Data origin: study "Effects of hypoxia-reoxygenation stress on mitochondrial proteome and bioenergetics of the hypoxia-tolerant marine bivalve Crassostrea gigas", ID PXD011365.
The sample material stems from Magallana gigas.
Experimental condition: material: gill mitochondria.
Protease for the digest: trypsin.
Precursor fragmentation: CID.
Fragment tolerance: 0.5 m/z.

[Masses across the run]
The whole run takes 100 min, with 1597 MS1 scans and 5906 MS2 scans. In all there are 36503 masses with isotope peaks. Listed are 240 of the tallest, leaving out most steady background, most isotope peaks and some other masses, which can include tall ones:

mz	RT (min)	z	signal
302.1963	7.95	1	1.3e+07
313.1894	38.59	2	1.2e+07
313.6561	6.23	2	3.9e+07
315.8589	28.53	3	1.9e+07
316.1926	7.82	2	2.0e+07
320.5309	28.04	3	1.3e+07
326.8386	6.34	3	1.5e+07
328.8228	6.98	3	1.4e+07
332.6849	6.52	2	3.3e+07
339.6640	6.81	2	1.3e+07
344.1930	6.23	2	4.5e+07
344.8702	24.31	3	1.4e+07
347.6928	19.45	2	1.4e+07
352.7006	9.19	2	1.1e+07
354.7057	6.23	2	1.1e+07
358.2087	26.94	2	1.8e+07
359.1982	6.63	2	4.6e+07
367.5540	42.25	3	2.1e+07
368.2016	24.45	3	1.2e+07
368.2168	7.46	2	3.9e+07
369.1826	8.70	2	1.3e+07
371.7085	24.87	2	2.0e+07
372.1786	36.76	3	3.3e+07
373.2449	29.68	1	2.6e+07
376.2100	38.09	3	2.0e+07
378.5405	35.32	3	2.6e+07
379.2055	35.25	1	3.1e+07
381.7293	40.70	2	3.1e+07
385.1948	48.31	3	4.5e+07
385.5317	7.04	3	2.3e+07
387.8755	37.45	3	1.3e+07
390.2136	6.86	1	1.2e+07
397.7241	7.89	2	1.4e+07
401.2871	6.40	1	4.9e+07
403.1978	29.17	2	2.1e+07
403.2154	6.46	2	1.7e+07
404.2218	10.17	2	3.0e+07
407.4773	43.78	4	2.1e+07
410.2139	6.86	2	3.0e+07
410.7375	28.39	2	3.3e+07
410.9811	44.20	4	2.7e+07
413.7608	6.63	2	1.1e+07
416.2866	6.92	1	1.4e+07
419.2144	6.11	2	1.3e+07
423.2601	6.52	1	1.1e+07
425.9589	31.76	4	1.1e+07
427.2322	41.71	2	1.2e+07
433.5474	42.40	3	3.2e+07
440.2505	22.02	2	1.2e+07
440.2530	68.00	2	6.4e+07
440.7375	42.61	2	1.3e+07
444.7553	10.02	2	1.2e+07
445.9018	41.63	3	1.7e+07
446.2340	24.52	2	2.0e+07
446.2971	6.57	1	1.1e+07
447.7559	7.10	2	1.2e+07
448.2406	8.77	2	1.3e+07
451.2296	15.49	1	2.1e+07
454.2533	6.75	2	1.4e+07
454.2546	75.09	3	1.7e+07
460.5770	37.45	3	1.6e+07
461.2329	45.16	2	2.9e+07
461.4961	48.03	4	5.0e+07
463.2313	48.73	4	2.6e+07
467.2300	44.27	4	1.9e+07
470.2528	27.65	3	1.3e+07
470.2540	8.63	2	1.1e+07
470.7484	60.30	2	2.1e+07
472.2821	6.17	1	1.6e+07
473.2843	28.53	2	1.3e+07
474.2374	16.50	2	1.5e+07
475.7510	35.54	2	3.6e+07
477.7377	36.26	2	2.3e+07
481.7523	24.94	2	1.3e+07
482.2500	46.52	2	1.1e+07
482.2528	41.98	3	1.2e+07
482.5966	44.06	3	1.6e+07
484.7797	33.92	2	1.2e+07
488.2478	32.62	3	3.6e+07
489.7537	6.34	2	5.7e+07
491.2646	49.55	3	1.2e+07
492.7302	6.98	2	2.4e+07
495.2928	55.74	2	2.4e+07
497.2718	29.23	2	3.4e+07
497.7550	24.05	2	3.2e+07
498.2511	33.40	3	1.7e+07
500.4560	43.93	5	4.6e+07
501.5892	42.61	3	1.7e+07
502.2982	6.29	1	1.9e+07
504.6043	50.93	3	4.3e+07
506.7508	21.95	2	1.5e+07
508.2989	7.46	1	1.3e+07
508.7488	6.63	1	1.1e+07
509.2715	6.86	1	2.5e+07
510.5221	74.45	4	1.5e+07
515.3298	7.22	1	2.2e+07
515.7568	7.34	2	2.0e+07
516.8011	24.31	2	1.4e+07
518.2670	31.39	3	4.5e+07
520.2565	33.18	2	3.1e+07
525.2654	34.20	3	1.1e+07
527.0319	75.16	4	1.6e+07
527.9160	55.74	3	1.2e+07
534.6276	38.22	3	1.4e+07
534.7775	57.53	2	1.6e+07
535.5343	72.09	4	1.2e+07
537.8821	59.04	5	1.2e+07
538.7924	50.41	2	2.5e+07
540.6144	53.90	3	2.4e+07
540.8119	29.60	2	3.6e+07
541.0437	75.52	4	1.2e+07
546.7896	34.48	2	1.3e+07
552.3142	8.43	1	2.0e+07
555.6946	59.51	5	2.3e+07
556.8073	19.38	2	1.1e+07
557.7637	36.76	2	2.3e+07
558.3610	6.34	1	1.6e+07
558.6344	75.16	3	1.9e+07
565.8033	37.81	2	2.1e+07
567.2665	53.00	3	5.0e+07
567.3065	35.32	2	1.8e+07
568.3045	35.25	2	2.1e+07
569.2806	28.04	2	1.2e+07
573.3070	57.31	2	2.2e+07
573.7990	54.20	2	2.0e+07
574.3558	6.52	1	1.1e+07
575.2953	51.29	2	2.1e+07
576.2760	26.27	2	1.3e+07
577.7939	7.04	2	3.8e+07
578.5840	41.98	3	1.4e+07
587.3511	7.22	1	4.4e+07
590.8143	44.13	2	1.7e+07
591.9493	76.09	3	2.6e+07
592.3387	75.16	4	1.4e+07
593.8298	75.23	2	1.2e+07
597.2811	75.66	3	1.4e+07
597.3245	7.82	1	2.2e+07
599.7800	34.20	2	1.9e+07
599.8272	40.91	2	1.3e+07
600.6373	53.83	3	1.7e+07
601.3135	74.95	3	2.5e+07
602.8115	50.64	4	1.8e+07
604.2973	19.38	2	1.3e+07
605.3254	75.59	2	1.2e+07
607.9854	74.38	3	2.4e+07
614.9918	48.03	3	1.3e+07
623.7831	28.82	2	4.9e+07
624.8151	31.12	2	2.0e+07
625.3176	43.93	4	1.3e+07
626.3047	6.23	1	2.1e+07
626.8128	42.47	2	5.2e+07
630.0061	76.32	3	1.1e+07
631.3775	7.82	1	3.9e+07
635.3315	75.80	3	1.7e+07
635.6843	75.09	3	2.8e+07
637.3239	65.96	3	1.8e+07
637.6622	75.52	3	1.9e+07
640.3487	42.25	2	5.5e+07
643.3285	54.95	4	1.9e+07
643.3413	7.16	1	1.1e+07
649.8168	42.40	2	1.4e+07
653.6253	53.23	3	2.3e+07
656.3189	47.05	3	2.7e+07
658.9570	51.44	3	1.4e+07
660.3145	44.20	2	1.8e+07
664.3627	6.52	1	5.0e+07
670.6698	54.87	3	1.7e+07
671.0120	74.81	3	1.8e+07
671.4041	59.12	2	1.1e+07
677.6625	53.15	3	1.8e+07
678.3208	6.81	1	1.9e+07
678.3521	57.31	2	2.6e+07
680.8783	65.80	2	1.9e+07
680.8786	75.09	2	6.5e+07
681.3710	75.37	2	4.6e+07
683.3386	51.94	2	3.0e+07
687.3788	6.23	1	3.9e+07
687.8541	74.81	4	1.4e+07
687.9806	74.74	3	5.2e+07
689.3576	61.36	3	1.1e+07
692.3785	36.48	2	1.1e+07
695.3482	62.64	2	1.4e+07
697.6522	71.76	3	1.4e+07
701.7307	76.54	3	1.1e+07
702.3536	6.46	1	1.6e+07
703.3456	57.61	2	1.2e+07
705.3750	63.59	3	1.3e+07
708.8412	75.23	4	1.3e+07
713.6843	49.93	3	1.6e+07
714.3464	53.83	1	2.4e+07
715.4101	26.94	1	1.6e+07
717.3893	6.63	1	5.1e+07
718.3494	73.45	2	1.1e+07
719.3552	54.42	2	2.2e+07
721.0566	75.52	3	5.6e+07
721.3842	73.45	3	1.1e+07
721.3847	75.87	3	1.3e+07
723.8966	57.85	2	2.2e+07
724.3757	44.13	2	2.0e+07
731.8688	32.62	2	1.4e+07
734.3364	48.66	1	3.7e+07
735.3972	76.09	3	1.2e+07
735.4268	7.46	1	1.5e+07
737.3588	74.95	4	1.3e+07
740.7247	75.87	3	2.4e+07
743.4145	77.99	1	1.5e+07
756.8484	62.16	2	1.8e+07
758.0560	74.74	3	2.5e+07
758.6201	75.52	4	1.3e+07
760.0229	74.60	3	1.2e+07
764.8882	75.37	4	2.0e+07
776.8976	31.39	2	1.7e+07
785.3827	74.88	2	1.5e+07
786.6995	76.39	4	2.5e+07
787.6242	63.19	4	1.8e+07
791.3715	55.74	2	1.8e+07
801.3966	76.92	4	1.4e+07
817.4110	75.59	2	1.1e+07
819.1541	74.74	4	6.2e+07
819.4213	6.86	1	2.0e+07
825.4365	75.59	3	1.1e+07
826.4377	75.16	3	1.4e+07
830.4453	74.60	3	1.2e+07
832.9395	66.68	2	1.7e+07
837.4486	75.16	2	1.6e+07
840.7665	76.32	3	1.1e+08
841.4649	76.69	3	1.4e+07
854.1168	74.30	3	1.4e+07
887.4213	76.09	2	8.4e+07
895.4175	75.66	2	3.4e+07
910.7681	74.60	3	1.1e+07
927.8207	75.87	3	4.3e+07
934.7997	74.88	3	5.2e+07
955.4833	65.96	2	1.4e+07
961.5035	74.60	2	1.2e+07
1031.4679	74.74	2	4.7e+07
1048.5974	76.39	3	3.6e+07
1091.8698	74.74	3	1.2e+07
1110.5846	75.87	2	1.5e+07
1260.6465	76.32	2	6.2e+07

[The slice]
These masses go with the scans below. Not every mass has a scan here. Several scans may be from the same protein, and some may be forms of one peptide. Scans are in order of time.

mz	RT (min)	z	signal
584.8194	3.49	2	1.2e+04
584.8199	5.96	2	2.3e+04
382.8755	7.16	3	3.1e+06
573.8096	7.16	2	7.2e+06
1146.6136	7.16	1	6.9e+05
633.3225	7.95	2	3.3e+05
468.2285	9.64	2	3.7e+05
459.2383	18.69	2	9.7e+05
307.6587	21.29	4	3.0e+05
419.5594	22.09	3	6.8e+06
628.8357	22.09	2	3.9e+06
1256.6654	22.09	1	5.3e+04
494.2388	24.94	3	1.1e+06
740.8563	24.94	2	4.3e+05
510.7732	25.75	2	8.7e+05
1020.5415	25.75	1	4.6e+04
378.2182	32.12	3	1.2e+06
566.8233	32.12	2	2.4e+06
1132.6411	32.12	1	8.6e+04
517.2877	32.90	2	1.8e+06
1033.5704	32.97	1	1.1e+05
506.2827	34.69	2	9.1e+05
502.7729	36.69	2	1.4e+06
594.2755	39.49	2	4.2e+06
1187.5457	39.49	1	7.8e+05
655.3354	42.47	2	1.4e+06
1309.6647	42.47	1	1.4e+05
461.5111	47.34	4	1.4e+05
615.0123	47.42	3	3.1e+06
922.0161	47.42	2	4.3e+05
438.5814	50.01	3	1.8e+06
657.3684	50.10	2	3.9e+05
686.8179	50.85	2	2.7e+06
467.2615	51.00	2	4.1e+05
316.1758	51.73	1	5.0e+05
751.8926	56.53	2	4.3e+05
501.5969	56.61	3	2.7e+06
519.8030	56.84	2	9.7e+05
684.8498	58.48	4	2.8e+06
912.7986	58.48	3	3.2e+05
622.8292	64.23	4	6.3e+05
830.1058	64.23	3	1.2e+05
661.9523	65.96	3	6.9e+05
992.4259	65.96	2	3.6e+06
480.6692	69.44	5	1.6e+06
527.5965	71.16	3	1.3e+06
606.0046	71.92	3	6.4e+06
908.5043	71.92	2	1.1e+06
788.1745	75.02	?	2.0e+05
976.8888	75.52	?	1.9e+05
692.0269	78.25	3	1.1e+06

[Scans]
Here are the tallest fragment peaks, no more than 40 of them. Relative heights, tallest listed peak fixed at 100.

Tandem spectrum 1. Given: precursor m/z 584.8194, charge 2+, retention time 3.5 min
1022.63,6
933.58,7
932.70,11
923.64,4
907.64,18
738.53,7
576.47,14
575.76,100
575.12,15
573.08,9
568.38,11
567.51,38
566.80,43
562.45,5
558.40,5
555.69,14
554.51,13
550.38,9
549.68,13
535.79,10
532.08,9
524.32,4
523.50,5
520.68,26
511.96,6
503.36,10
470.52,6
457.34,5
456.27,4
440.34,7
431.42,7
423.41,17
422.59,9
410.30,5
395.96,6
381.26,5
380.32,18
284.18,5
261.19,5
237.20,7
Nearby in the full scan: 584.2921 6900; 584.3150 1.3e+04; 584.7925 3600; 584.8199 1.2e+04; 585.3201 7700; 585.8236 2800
Peak annotations: 431.42 -> y4, 932.70 -> y8, 237.20 -> b2, 738.53 -> b6, 923.64 -> b8, 1022.63 -> b9, 575.76 -> precursor-18^2+, 933.58 -> y8 isotope
Proposed peptide: VHEKEDGKVK - medium, 80%

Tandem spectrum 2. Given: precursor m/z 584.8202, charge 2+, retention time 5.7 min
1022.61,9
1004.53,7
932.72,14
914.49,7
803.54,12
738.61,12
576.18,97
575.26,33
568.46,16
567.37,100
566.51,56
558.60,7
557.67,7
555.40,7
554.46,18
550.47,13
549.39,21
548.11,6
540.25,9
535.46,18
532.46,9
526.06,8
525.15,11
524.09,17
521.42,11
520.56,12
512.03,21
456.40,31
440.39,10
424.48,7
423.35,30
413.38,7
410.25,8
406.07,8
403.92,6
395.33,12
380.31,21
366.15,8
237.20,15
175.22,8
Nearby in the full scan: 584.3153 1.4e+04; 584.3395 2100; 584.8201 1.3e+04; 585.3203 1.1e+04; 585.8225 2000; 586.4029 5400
Peak annotations: 803.54 -> y7, 932.72 -> y8, 535.46 -> y9^2+, 237.20 -> b2, 366.15 -> b3, 1022.61 -> b9, 512.03 -> b9^2+, 413.38 -> y4-18, 914.49 -> y8-18, 1004.53 -> b9-18, 576.18 -> precursor-18^2+
Proposed peptide: VHEKEDGKVK - high, 99%

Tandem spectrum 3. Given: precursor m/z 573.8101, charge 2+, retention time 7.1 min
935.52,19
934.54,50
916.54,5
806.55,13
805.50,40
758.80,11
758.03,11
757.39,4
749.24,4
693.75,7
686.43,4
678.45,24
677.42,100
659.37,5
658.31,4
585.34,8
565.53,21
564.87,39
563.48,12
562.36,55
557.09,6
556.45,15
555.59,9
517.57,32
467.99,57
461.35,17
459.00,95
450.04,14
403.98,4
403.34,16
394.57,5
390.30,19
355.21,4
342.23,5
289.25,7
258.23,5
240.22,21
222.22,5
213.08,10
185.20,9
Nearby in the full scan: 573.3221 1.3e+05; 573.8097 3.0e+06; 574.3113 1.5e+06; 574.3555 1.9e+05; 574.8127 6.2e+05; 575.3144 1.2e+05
Peak annotations: 289.25 -> y3, 390.30 -> y4, 461.35 -> y5, 562.36 -> y6, 677.42 -> y7, 805.50 -> y8, 403.34 -> y8^2+, 934.54 -> y9, 467.99 -> y9^2+, 517.57 -> y10^2+, 342.23 -> b3, 585.34 -> b5, 686.43 -> b6, 757.39 -> b7, 222.22 -> y5-18^2+, 659.37 -> y7-18, 916.54 -> y9-18, 185.20 -> a2, 564.87 -> precursor-18^2+, 563.48 -> y6 isotope, 678.45 -> y7 isotope, 806.55 -> y8 isotope, 935.52 -> y9 isotope
Proposed peptide: LVEKDTATGGR - high, 99%

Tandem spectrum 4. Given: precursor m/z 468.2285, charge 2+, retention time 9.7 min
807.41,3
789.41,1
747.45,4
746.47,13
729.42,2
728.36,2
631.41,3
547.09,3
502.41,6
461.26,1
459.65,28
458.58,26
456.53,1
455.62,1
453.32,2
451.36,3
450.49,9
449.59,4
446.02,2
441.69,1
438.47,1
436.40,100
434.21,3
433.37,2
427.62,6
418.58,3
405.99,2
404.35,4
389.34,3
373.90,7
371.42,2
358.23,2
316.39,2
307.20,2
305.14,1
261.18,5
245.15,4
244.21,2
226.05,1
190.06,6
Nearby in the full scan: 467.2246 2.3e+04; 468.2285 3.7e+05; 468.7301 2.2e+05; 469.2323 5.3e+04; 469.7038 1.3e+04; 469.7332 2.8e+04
Peak annotations: 261.18 -> y2, 389.34 -> y3, 502.41 -> y4, 631.41 -> y5, 746.47 -> y6, 373.90 -> y6^2+, 190.06 -> b1, 434.21 -> b3, 789.41 -> b6, 729.42 -> y6-17, 747.45 -> y6 isotope
Proposed peptide: [+42.0106]-M[+15.9949]DEIKNK - fairly high, 95%

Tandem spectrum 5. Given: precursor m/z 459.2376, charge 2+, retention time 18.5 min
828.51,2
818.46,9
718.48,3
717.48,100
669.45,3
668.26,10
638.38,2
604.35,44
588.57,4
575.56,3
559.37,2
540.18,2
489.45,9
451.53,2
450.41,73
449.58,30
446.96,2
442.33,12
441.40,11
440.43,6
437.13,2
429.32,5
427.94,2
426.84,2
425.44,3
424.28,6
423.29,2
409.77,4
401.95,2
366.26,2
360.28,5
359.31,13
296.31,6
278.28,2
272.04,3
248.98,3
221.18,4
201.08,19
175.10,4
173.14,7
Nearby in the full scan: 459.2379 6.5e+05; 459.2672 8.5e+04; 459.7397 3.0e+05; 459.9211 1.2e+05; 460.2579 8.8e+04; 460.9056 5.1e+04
Peak annotations: 175.10 -> y1, 360.28 -> y3, 489.45 -> y4, 604.35 -> y5, 717.48 -> y6, 359.31 -> y6^2+, 818.46 -> y7, 409.77 -> y7^2+, 201.08 -> b2, 429.32 -> b4, 296.31 -> b3-18, 173.14 -> a2, 450.41 -> precursor-18^2+, 718.48 -> y6 isotope
Proposed peptide: VTIDENAR - high, 99%

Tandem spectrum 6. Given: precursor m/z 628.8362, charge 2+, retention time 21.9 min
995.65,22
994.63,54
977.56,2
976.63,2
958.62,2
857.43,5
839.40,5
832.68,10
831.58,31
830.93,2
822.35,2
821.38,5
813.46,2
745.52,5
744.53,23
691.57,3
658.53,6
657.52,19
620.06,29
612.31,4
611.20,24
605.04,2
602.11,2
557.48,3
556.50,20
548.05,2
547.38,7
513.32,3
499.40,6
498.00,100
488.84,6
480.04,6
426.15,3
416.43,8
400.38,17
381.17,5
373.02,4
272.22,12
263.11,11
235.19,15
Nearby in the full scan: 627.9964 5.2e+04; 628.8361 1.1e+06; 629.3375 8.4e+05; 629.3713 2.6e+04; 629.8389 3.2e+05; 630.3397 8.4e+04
Peak annotations: 272.22 -> y2, 400.38 -> y3, 499.40 -> y4, 556.50 -> y5, 657.52 -> y6, 744.53 -> y7, 373.02 -> y7^2+, 831.58 -> y8, 416.43 -> y8^2+, 994.63 -> y9, 498.00 -> y9^2+, 547.38 -> y10^2+, 263.11 -> b2, 426.15 -> b3, 513.32 -> b4, 857.43 -> b8, 813.46 -> y8-18, 976.63 -> y9-18, 839.40 -> b8-18, 235.19 -> a2, 620.06 -> precursor-18^2+, 557.48 -> y5 isotope, 658.53 -> y6 isotope, 745.52 -> y7 isotope, 832.68 -> y8 isotope, 995.65 -> y9 isotope
Proposed peptide: YVYSSTGVKPR - high, 99%

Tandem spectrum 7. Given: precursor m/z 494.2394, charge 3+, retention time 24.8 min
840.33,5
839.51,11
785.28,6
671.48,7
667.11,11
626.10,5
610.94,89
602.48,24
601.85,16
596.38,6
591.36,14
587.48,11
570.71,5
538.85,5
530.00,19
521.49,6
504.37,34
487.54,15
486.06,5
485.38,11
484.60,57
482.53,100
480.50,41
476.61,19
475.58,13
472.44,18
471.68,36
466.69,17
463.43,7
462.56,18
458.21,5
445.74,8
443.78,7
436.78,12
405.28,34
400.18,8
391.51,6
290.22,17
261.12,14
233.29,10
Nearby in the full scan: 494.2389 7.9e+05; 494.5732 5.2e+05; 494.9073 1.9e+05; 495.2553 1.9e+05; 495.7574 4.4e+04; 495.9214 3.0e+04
Peak annotations: 290.22 -> y2, 405.28 -> y3, 504.37 -> y4, 591.36 -> y5, 610.94 -> y11^2+, 261.12 -> b2, 538.85 -> b10^2+, 596.38 -> b11^2+, 601.85 -> y11-18^2+, 436.78 -> b8-18^2+, 480.50 -> b9-18^2+, 530.00 -> b10-18^2+, 587.48 -> b11-18^2+, 233.29 -> a2
Proposed peptide: FLTKGDNNSVDDR - fairly high, 90%

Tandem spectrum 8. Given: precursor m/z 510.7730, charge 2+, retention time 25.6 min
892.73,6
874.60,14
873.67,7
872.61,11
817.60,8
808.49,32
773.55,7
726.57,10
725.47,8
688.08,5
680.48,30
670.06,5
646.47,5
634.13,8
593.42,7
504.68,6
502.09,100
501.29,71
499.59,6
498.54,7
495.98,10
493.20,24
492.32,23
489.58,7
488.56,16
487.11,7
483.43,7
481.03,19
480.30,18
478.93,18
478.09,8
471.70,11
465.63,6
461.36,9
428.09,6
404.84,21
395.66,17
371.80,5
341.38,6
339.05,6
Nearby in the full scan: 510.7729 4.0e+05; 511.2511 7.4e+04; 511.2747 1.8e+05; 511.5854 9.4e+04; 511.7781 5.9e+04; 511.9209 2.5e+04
Peak annotations: 480.30 -> y4, 593.42 -> y5, 680.48 -> y6, 808.49 -> y7, 404.84 -> y7^2+, 461.36 -> y8^2+, 341.38 -> b3, 874.60 -> b8, 502.09 -> precursor-18^2+
Proposed peptide: VLQSLEGM[+15.9949]K - high, 99%

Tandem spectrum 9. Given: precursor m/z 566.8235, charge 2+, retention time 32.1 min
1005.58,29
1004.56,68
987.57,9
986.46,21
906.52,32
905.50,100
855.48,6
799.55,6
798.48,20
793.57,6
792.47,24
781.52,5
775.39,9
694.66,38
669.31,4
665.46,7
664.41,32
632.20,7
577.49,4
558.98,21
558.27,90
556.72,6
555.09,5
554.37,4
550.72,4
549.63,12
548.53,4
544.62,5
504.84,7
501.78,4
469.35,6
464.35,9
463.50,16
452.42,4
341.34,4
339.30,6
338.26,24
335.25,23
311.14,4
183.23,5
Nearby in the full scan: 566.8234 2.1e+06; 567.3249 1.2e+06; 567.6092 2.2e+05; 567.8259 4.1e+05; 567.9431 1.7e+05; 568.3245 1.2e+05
Peak annotations: 335.25 -> y3, 577.49 -> y5, 664.41 -> y6, 792.47 -> y7, 905.50 -> y8, 1004.56 -> y9, 341.34 -> b3, 469.35 -> b4, 669.31 -> b6, 798.48 -> b7, 855.48 -> b8, 986.46 -> b9, 775.39 -> y7-17, 452.42 -> b4-17, 781.52 -> b7-17, 558.27 -> precursor-18^2+, 665.46 -> y6 isotope, 793.57 -> y7 isotope, 799.55 -> b7 isotope, 906.52 -> y8 isotope, 987.57 -> b9 isotope, 1005.58 -> y9 isotope
Proposed peptide: KVLQSLEGMK - high, 99%

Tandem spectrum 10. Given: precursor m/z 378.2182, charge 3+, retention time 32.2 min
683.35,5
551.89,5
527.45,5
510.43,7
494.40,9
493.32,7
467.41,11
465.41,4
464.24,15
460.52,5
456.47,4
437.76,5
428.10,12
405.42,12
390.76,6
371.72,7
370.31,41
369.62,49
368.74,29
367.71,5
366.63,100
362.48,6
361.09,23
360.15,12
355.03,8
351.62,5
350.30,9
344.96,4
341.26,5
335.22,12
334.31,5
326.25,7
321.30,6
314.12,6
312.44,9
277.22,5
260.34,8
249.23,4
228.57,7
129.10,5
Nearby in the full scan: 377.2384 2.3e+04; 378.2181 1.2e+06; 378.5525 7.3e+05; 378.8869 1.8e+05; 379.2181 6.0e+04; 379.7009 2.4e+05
Peak annotations: 335.22 -> y3, 464.24 -> y4, 341.26 -> b3, 428.10 -> b8^2+, 129.10 -> y1-18, 465.41 -> y4 isotope
Proposed peptide: KVLQSLEGMK - fairly high, 90%

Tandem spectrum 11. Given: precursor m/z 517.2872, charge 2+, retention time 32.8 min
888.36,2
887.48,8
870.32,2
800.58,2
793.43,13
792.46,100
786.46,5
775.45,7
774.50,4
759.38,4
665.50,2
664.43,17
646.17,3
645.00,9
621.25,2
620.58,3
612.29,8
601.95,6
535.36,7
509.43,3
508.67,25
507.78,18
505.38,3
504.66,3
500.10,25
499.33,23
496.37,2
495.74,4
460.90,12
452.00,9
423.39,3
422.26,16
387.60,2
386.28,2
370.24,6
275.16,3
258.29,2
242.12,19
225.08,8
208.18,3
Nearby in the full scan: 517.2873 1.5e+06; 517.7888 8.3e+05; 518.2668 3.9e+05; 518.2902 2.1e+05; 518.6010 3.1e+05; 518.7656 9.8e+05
Peak annotations: 275.16 -> y2, 422.26 -> y3, 535.36 -> y4, 664.43 -> y5, 792.46 -> y6, 460.90 -> y7^2+, 242.12 -> b2, 370.24 -> b3, 499.33 -> b4, 612.29 -> b5, 759.38 -> b6, 887.48 -> b7, 774.50 -> y6-18, 775.45 -> y6-17, 452.00 -> y7-18^2+, 225.08 -> b2-17, 423.39 -> y3 isotope, 665.50 -> y5 isotope, 793.43 -> y6 isotope, 888.36 -> b7 isotope
Proposed peptide: IQQEIFQK - high, 99%

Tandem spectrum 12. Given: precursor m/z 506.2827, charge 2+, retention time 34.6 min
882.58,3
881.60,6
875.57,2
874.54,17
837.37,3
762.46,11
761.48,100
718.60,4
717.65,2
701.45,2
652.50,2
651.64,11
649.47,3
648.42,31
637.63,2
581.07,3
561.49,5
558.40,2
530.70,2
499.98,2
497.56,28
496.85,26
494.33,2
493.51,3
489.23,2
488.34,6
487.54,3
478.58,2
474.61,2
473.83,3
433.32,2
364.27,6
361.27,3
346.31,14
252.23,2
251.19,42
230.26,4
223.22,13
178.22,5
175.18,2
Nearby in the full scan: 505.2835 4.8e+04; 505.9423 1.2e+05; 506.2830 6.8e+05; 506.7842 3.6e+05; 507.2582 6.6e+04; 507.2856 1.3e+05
Peak annotations: 175.18 -> y1, 361.27 -> y3, 561.49 -> y5, 648.42 -> y6, 761.48 -> y7, 874.54 -> y8, 251.19 -> b2, 364.27 -> b3, 837.37 -> b8, 346.31 -> b3-18, 433.32 -> b4-18, 223.22 -> a2, 497.56 -> precursor-18^2+, 649.47 -> y6 isotope, 762.46 -> y7 isotope, 875.57 -> y8 isotope
Proposed peptide: HLLSSLGER - fairly high, 95%

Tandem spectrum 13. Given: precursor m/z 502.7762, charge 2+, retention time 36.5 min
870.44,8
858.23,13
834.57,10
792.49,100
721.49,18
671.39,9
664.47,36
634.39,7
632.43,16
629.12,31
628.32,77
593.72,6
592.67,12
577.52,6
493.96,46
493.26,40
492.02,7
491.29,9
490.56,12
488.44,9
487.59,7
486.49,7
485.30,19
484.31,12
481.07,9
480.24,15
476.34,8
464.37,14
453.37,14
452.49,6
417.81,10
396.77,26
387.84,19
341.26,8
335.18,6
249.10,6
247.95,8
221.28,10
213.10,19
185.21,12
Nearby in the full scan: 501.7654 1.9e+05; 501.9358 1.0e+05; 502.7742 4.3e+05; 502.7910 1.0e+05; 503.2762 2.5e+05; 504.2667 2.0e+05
Relative to scan 8, this peptide measures about 15.99 Da lighter. The peaks in common include that scan's b3. Moved by the same mass, divided by the ion's charge: scan 8's y4 to 464.37, y5 to 577.52, y6 to 664.47, y7 to 792.49, y7^2+ to 396.77.
Peak annotations: 335.18 -> y3, 464.37 -> y4, 577.52 -> y5, 664.47 -> y6, 792.49 -> y7, 396.77 -> y7^2+, 453.37 -> y8^2+, 213.10 -> b2, 341.26 -> b3, 185.21 -> a2, 493.96 -> precursor-18^2+
Proposed peptide: VLQSLEGMK - high, 99%

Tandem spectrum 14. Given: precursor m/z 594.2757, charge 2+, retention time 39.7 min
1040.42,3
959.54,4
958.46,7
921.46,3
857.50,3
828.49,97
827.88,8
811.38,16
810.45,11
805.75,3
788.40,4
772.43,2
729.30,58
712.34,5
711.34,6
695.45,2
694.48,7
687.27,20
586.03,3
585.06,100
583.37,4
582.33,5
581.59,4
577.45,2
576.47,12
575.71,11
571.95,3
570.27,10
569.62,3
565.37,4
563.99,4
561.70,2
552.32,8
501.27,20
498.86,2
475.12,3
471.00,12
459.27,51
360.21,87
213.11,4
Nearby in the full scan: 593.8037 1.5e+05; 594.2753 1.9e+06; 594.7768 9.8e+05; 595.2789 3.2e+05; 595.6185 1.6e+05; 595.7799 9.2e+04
Peak annotations: 360.21 -> y3, 459.27 -> y4, 687.27 -> y6, 501.27 -> b5, 729.30 -> b7, 828.49 -> b8, 1040.42 -> b10, 570.27 -> y5-18, 582.33 -> b6-18, 711.34 -> b7-18, 810.45 -> b8-18, 811.38 -> b8-17, 585.06 -> precursor-18^2+
Proposed peptide: INSGEVEVPDE - fairly high, 90%

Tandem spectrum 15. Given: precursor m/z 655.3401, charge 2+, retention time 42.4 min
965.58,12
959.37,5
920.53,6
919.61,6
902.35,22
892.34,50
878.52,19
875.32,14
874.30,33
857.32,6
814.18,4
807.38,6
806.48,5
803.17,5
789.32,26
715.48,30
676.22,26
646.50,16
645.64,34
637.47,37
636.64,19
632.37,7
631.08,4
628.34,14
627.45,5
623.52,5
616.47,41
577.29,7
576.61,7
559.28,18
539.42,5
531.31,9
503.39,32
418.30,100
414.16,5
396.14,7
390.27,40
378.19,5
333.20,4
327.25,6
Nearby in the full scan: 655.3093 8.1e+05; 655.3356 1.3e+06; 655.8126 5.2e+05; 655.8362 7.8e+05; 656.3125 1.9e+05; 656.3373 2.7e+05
Peak annotations: 333.20 -> y3, 390.27 -> y4, 503.39 -> y5, 616.47 -> y6, 715.48 -> y7, 878.52 -> y8, 965.58 -> y9, 807.38 -> b8, 920.53 -> b9, 327.25 -> b4-18, 414.16 -> b5-18, 577.29 -> b6-18, 676.22 -> b7-18, 789.32 -> b8-18
Proposed peptide: EGGTSYVIIGGEK - fairly high, 90%

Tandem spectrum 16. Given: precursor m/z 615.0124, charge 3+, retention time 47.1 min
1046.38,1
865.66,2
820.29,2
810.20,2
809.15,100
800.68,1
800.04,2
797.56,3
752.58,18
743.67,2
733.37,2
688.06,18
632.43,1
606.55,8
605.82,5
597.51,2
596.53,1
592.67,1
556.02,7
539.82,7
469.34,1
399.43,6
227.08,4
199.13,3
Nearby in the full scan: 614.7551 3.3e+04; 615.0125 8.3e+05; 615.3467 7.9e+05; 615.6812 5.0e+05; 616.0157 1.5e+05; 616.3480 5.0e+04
Peak annotations: 797.56 -> y7, 399.43 -> y7^2+, 556.02 -> y10^2+, 606.55 -> y11^2+, 688.06 -> y12^2+, 752.58 -> y13^2+, 809.15 -> y14^2+, 539.82 -> y14^3+, 865.66 -> y15^2+, 227.08 -> b2, 469.34 -> b4, 632.43 -> b5, 733.37 -> b6, 597.51 -> y11-18^2+, 800.04 -> y14-18^2+, 199.13 -> a2
Proposed peptide: IIIEYTPTDPSIKPQK - fairly high, 90%

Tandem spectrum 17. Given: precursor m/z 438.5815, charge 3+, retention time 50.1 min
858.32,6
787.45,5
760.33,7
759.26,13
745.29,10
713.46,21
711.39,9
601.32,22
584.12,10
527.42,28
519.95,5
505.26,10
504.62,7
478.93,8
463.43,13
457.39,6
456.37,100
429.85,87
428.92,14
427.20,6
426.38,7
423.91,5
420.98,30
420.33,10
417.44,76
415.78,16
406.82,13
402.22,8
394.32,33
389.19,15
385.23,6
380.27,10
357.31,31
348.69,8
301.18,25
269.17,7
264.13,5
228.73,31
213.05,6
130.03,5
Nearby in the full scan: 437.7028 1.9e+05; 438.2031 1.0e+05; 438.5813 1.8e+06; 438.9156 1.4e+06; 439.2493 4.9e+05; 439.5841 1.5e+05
Peak annotations: 456.37 -> y4, 228.73 -> y4^2+, 527.42 -> y5, 264.13 -> y5^2+, 713.46 -> y6, 357.31 -> y6^2+, 463.43 -> y8^2+, 519.95 -> y9^2+, 584.12 -> y10^2+, 389.19 -> b3, 601.32 -> b5, 301.18 -> b5^2+, 787.45 -> b6, 394.32 -> b6^2+, 858.32 -> b7, 429.85 -> b7^2+, 385.23 -> b6-18^2+, 420.98 -> b7-18^2+, 457.39 -> y4 isotope
Proposed peptide: M[+15.9949]KIPDWAPIVK - high, 99%

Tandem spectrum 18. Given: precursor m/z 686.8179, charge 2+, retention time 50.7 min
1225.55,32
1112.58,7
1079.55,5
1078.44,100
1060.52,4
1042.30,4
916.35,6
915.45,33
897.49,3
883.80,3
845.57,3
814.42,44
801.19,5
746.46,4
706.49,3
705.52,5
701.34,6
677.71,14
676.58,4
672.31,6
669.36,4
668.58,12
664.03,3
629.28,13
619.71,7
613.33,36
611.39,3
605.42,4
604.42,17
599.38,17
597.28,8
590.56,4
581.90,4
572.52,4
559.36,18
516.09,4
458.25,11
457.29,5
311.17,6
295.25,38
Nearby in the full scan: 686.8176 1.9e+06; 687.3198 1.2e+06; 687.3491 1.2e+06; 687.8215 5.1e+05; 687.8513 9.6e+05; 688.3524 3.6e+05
Peak annotations: 295.25 -> y2, 458.25 -> y3, 559.36 -> y4, 672.31 -> y5, 457.29 -> b5, 701.34 -> b7, 814.42 -> b8, 915.45 -> b9, 1078.44 -> b10, 1225.55 -> b11, 613.33 -> b11^2+, 311.17 -> b4-17, 897.49 -> b9-18, 1060.52 -> b10-18, 604.42 -> b11-18^2+, 677.71 -> precursor-18^2+, 1079.55 -> b10 isotope
Proposed peptide: GKAAEDEITYFE - high, 99%

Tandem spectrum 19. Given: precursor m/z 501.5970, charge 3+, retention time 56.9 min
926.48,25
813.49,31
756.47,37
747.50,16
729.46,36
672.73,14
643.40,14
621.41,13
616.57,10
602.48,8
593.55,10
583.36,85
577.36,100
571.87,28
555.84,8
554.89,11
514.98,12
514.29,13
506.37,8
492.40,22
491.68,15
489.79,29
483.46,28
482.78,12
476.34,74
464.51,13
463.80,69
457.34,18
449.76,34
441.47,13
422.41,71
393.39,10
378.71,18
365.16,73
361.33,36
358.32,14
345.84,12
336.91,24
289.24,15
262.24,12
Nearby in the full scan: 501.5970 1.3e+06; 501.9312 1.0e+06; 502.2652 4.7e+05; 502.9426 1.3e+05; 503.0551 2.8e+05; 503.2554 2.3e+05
Peak annotations: 262.24 -> y2, 361.33 -> y3, 476.34 -> y4, 577.36 -> y5, 289.24 -> y5^2+, 345.84 -> y6^2+, 747.50 -> y7, 358.32 -> b3, 457.34 -> b4, 643.40 -> b5, 756.47 -> b6, 378.71 -> b6^2+, 813.49 -> b7, 926.48 -> b8, 463.80 -> b8^2+, 514.29 -> b9^2+, 571.87 -> b10^2+, 621.41 -> b11^2+, 336.91 -> y6-18^2+
Proposed peptide: YGHVWLGLTDVSR - high, 99%

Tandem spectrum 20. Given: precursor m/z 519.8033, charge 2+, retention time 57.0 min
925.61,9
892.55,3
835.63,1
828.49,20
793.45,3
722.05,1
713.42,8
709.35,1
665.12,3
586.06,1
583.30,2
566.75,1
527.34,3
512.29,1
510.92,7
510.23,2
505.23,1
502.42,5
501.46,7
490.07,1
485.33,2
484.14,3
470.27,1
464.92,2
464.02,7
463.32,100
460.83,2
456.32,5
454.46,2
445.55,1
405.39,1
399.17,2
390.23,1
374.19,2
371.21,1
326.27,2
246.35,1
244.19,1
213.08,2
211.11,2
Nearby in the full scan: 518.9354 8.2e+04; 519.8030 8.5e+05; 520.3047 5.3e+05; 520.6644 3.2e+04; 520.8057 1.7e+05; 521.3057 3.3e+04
Compared with scan 17, this peptide measures about 275.13 Da lighter. Recurring here: that scan's y4, y5, y6 and y8^2+. Shifted by that mass: scan 17's b6 to 512.29 (b4 here), b7 to 583.30 (b5 here).
Peak annotations: 456.32 -> y4, 527.34 -> y5, 713.42 -> y6, 828.49 -> y7, 925.61 -> y8, 463.32 -> y8^2+, 211.11 -> b2, 512.29 -> b4, 583.30 -> b5, 793.45 -> b7, 892.55 -> b8, 454.46 -> y8-18^2+, 510.92 -> precursor-18^2+
Proposed peptide: IPDWAPIVK - high, 99%

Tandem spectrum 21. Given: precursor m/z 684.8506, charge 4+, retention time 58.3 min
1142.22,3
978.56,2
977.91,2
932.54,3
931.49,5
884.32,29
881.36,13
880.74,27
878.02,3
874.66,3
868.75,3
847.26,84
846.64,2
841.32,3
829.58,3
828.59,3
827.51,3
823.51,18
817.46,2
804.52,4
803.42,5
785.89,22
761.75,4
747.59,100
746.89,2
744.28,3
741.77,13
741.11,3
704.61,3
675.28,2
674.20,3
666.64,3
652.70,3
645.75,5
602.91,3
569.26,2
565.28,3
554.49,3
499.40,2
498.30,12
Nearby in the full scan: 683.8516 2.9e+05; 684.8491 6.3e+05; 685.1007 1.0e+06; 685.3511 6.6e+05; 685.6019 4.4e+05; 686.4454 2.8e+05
Peak annotations: 803.42 -> y7, 931.49 -> y8, 977.91 -> y17^2+, 823.51 -> y21^3+, 880.74 -> y23^3+, 498.30 -> b5, 847.26 -> b15^2+, 499.40 -> b5 isotope, 932.54 -> y8 isotope
Proposed peptide: PTALDQRPEEIGFTHLQSFNPNPK - high, 99%

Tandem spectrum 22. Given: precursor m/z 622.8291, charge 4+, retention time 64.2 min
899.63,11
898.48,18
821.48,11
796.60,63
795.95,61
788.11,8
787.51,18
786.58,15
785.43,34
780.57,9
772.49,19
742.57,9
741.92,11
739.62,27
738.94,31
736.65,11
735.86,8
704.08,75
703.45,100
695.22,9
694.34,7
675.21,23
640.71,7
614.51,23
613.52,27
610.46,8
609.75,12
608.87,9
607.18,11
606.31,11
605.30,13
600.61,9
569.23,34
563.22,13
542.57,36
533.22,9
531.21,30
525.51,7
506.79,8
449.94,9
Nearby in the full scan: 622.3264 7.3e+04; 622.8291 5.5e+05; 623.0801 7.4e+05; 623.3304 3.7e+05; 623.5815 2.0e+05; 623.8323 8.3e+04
Peak annotations: 675.21 -> y12^2+, 703.45 -> y13^2+, 738.94 -> y14^2+, 795.95 -> y15^2+, 531.21 -> y15^3+, 640.71 -> y18^3+, 569.23 -> b5, 785.43 -> b7, 898.48 -> b8, 449.94 -> b8^2+, 506.79 -> b9^2+, 542.57 -> b10^2+, 694.34 -> y13-18^2+, 786.58 -> b7 isotope, 899.63 -> b8 isotope
Proposed peptide: KLDLVSEINAGNSPDAVFEDVKK - fairly high, 90%

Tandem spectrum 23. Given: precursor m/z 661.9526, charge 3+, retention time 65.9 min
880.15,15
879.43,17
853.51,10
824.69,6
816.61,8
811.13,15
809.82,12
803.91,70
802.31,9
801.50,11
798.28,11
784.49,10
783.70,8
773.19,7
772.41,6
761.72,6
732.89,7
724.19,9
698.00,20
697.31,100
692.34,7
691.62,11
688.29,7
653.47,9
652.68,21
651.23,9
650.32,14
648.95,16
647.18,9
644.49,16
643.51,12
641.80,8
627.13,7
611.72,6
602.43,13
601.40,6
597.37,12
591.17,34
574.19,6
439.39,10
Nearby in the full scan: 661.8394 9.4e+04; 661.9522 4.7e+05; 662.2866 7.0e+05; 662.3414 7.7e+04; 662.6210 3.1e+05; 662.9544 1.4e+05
Peak annotations: 439.39 -> y3, 602.43 -> y4, 648.95 -> y9^2+, 697.31 -> y10^2+, 732.89 -> y11^2+, 591.17 -> b5
Proposed peptide: YNELAPYDDDWYYTR - fairly high, 90%

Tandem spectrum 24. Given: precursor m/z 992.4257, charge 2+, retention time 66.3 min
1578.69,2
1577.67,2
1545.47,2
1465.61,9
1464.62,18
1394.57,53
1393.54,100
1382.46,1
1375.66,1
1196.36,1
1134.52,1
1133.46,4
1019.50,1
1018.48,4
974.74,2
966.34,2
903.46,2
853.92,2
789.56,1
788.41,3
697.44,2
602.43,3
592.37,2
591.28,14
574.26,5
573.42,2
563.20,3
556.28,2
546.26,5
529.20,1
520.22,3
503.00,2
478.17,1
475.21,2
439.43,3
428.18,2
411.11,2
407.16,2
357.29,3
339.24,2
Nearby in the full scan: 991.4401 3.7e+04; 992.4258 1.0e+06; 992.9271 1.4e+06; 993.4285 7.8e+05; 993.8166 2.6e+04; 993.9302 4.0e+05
Same neutral mass as scan 23, at another charge and at about the same time. Shared peaks include scan 23's b5, y3, y4 and y10^2+.
Peak annotations: 439.43 -> y3, 602.43 -> y4, 788.41 -> y5, 903.46 -> y6, 1018.48 -> y7, 1133.46 -> y8, 1393.54 -> y10, 697.44 -> y10^2+, 1464.62 -> y11, 1577.67 -> y12, 407.16 -> b3, 520.22 -> b4, 591.28 -> b5, 574.26 -> b5-17, 563.20 -> a5, 592.37 -> b5 isotope, 789.56 -> y5 isotope, 1019.50 -> y7 isotope, 1134.52 -> y8 isotope, 1394.57 -> y10 isotope, 1465.61 -> y11 isotope, 1578.69 -> y12 isotope
Proposed peptide: YNELAPYDDDWYYTR - high, 99%

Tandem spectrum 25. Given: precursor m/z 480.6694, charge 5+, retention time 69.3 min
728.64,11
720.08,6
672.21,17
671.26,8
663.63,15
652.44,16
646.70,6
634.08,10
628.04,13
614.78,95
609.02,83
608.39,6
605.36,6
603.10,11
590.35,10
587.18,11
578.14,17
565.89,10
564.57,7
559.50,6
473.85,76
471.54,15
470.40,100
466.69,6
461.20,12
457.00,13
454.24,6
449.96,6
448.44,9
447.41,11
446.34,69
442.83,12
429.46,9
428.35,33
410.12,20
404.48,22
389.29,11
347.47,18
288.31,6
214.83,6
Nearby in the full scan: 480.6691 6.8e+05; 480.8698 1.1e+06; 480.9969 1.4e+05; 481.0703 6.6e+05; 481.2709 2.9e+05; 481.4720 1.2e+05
Peak annotations: none made
Proposed peptide: no peptide assigned

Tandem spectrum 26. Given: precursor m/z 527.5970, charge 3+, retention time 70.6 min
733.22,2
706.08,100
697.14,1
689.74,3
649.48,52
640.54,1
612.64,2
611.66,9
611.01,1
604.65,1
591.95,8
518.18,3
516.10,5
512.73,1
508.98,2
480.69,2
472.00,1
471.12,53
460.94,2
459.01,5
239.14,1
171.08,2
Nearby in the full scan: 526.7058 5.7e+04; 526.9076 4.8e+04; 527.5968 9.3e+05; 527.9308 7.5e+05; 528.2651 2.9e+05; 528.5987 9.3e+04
Peak annotations: 460.94 -> y7^2+, 591.95 -> y9^2+, 649.48 -> y10^2+, 706.08 -> y11^2+, 471.12 -> y11^3+
Proposed peptide: GLLDM[+15.9949]DFLDDVRR - fairly high, 90%

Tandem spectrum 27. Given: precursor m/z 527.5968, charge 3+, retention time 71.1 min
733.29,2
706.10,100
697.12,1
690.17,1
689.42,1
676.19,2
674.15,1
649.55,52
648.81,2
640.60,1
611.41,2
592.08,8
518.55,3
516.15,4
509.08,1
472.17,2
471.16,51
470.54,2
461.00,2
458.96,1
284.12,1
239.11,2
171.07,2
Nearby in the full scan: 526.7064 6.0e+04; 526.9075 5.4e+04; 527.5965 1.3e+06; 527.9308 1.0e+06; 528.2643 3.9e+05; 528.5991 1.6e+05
The same precursor as scan 26. Recurring here: scan 26's y9^2+, y10^2+, y11^2+ and y11^3+.
Peak annotations: 592.08 -> y9^2+, 649.55 -> y10^2+, 706.10 -> y11^2+, 471.16 -> y11^3+, 171.07 -> b2
Proposed peptide: GLLDM[+15.9949]DFLDDVRR - fairly high, 90%

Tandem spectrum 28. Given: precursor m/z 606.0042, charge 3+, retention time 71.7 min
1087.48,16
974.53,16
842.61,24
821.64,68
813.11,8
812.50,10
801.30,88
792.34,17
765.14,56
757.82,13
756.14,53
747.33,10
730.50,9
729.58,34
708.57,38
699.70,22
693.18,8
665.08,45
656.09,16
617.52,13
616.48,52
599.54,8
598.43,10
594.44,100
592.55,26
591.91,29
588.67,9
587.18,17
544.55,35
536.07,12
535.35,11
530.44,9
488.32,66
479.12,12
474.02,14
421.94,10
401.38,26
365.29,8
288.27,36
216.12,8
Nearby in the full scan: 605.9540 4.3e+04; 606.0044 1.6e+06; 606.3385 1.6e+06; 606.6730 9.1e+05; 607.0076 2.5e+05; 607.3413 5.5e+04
Peak annotations: 288.27 -> y2, 401.38 -> y3, 488.32 -> y4, 616.48 -> y5, 729.58 -> y6, 365.29 -> y6^2+, 842.61 -> y7, 421.94 -> y7^2+, 693.18 -> y11^2+, 757.82 -> y12^2+, 801.30 -> y13^2+, 216.12 -> b2, 974.53 -> b8, 1087.48 -> b9, 544.55 -> b9^2+, 665.08 -> b11^2+, 708.57 -> b12^2+, 765.14 -> b13^2+, 821.64 -> b14^2+, 598.43 -> y5-18, 535.35 -> b9-18^2+, 591.91 -> b10-18^2+, 656.09 -> b11-18^2+, 756.14 -> b13-18^2+, 812.50 -> b14-18^2+, 617.52 -> y5 isotope, 730.50 -> y6 isotope
Proposed peptide: NTSEEKWVLLQSLIR - high, 99%

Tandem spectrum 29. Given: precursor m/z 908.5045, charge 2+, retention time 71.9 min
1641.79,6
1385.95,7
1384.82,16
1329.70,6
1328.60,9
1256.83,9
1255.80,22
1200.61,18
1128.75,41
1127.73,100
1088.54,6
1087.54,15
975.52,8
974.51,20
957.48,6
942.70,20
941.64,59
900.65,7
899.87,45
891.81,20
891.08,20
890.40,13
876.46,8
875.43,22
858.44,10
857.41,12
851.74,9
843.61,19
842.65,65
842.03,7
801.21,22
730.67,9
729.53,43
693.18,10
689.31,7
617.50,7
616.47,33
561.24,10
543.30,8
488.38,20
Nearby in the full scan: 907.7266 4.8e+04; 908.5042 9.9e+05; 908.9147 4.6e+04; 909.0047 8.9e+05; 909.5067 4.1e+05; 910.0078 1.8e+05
The same neutral mass as scan 28, in a different charge state and at about the same time. The peaks in common include scan 28's b8, b9, y4, y5, y6, y7, y11^2+ and y13^2+.
Peak annotations: 488.38 -> y4, 616.47 -> y5, 729.53 -> y6, 842.65 -> y7, 941.64 -> y8, 1127.73 -> y9, 1255.80 -> y10, 1384.82 -> y11, 693.18 -> y11^2+, 801.21 -> y13^2+, 851.74 -> y14^2+, 561.24 -> b5, 689.31 -> b6, 875.43 -> b7, 974.51 -> b8, 1087.54 -> b9, 1200.61 -> b10, 1328.60 -> b11, 1641.79 -> b14, 543.30 -> b5-18, 857.41 -> b7-18, 957.48 -> b8-17, 899.87 -> precursor-18^2+, 617.50 -> y5 isotope, 730.67 -> y6 isotope, 843.61 -> y7 isotope, 876.46 -> b7 isotope, 942.70 -> y8 isotope, 975.52 -> b8 isotope, 1088.54 -> b9 isotope, 1128.75 -> y9 isotope, 1256.83 -> y10 isotope, 1329.70 -> b11 isotope, 1385.95 -> y11 isotope
Proposed peptide: NTSEEKWVLLQSLIR - high, 99%

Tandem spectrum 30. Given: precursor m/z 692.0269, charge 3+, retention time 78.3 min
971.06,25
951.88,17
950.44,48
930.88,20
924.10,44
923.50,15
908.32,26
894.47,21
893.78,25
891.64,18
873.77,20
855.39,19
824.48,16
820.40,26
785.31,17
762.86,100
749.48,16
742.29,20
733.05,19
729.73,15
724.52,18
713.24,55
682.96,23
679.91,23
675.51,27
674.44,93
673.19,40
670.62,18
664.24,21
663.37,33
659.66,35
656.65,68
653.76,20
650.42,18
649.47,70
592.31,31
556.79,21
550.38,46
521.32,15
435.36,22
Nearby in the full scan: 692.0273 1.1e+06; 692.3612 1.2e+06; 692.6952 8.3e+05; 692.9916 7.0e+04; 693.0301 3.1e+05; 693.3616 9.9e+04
Peak annotations: 435.36 -> y3, 550.38 -> y4, 649.47 -> y5, 891.64 -> y7, 924.10 -> y16^2+, 521.32 -> b9^2+, 556.79 -> b10^2+, 592.31 -> b11^2+, 656.65 -> b12^2+, 713.24 -> b13^2+, 762.86 -> b14^2+, 820.40 -> b15^2+, 950.44 -> b17^2+, 650.42 -> y5 isotope
Proposed peptide: NIWQAEIDAAAELVDFLR - fairly high, 90%

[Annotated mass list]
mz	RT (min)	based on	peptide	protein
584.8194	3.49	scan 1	VHEKEDGKVK (uncertain)	Signal peptidase complex catalytic subunit SEC11 (K1QMT2), if the peptide is right
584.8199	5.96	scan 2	VHEKEDGKVK	Signal peptidase complex catalytic subunit SEC11 (K1QMT2)
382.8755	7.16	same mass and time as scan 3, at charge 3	LVEKDTATGGR	Small ribosomal subunit protein eS19 (A0A8W8L2H8)
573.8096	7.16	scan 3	LVEKDTATGGR	Small ribosomal subunit protein eS19 (A0A8W8L2H8)
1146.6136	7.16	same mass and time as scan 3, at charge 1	LVEKDTATGGR	Small ribosomal subunit protein eS19 (A0A8W8L2H8)
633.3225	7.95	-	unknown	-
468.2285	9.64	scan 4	[+42.0106]-M[+15.9949]DEIKNK	Fatty acid-binding protein, adipocyte (K1QCD0)
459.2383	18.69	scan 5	VTIDENAR	N-acetyltransferase domain-containing protein (A0A8W8LXW2)
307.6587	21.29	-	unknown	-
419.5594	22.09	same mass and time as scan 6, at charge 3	YVYSSTGVKPR	Collectin-12 (K1QC58)
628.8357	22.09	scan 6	YVYSSTGVKPR	Collectin-12 (K1QC58)
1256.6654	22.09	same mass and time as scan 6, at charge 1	YVYSSTGVKPR	Collectin-12 (K1QC58)
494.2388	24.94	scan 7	FLTKGDNNSVDDR	Signal peptidase complex catalytic subunit SEC11 (K1QMT2)
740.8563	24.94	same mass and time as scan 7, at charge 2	FLTKGDNNSVDDR	Signal peptidase complex catalytic subunit SEC11 (K1QMT2)
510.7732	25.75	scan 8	VLQSLEGM[+15.9949]K	Small ribosomal subunit protein eS19 (A0A8W8L2H8)
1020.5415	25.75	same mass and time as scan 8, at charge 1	VLQSLEGM[+15.9949]K	Small ribosomal subunit protein eS19 (A0A8W8L2H8)
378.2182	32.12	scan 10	KVLQSLEGMK	Small ribosomal subunit protein eS19 (A0A8W8L2H8)
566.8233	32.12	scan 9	KVLQSLEGMK	Small ribosomal subunit protein eS19 (A0A8W8L2H8)
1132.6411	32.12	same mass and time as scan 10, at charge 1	KVLQSLEGMK	Small ribosomal subunit protein eS19 (A0A8W8L2H8)
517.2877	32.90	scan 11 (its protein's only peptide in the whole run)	IQQEIFQK	Mitochondrial import inner membrane translocase subunit (A0A8W8LEZ1) (rests on one peptide)
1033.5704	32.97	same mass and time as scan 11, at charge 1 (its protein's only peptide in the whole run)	IQQEIFQK	Mitochondrial import inner membrane translocase subunit (A0A8W8LEZ1) (rests on one peptide)
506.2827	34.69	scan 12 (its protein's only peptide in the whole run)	HLLSSLGER	Sulfhydryl light chain (A0A8W8IPF7) (rests on one peptide)
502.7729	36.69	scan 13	VLQSLEGMK	Small ribosomal subunit protein eS19 (A0A8W8L2H8)
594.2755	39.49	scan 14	INSGEVEVPDE	Large ribosomal subunit protein uL11 (A0A8W8N1Z8)
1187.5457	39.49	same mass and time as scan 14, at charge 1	INSGEVEVPDE	Large ribosomal subunit protein uL11 (A0A8W8N1Z8)
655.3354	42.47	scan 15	EGGTSYVIIGGEK	Uncharacterized protein (K1Q8X1)
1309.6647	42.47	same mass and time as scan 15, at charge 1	EGGTSYVIIGGEK	Uncharacterized protein (K1Q8X1)
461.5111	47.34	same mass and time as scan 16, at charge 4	IIIEYTPTDPSIKPQK	Fatty acid-binding protein, adipocyte (K1QCD0)
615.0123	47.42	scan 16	IIIEYTPTDPSIKPQK	Fatty acid-binding protein, adipocyte (K1QCD0)
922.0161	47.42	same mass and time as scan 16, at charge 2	IIIEYTPTDPSIKPQK	Fatty acid-binding protein, adipocyte (K1QCD0)
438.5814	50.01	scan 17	M[+15.9949]KIPDWAPIVK	Small ribosomal subunit protein eS19 (A0A8W8L2H8)
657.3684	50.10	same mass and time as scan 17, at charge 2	M[+15.9949]KIPDWAPIVK	Small ribosomal subunit protein eS19 (A0A8W8L2H8)
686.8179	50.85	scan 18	GKAAEDEITYFE	Cystatin-B (K1PZP9)
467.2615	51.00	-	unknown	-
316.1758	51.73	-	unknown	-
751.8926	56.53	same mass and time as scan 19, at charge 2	YGHVWLGLTDVSR	Collectin-12 (K1QC58)
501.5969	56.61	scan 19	YGHVWLGLTDVSR	Collectin-12 (K1QC58)
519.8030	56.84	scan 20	IPDWAPIVK	Small ribosomal subunit protein eS19 (A0A8W8L2H8)
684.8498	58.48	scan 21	PTALDQRPEEIGFTHLQSFNPNPK	Uncharacterized protein (K1Q8X1)
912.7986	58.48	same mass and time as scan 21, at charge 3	PTALDQRPEEIGFTHLQSFNPNPK	Uncharacterized protein (K1Q8X1)
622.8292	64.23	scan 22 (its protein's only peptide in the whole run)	KLDLVSEINAGNSPDAVFEDVKK	UMP-CMP kinase (A0A8W8LQ77) (rests on one peptide)
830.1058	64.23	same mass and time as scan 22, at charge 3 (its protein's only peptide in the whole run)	KLDLVSEINAGNSPDAVFEDVKK	UMP-CMP kinase (A0A8W8LQ77) (rests on one peptide)
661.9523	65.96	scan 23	YNELAPYDDDWYYTR	Small ribosomal subunit protein eS19 (A0A8W8L2H8)
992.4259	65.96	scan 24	YNELAPYDDDWYYTR	Small ribosomal subunit protein eS19 (A0A8W8L2H8)
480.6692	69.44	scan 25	unknown	-
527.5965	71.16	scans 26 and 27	GLLDM[+15.9949]DFLDDVRR	Signal peptidase complex catalytic subunit SEC11 (K1QMT2)
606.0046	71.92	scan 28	NTSEEKWVLLQSLIR	Collectin-12 (K1QC58)
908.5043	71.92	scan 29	NTSEEKWVLLQSLIR	Collectin-12 (K1QC58)
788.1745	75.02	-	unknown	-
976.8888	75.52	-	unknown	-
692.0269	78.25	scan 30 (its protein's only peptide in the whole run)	NIWQAEIDAAAELVDFLR	Multifunctional fusion protein (K1RGD1) (rests on one peptide)

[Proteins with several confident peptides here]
- Scans 2, 7, 26 and 27: 3 peptides of Signal peptidase complex catalytic subunit SEC11 (CGI_10022282, K1QMT2, Magallana gigas). These scans cover residues 44-56 and 145-167 of its 223 residues. Scan 1 may belong here too.
- Scans 3, 8, 9, 10, 13, 17, 20, 23 and 24: 6 peptides of Small ribosomal subunit protein eS19 (A0A8W8L2H8, Magallana gigas). These scans cover residues 405-415, 419-433 and 479-499 of its 527 residues.
- Scans 4 and 16: 2 peptides of Fatty acid-binding protein, adipocyte (CGI_10009612, K1QCD0, Magallana gigas). These scans cover residues 1-7 and 95-110 of its 294 residues.
- Scans 6, 19, 28 and 29: 3 peptides of Collectin-12 (CGI_10015627, K1QC58, Magallana gigas). These scans cover residues 64-78, 80-92 and 96-106 of its 161 residues.
- Scans 15 and 21: 2 peptides of Uncharacterized protein (CGI_10013679, K1Q8X1, Magallana gigas). These scans cover residues 2-25 and 72-84 of its 131 residues.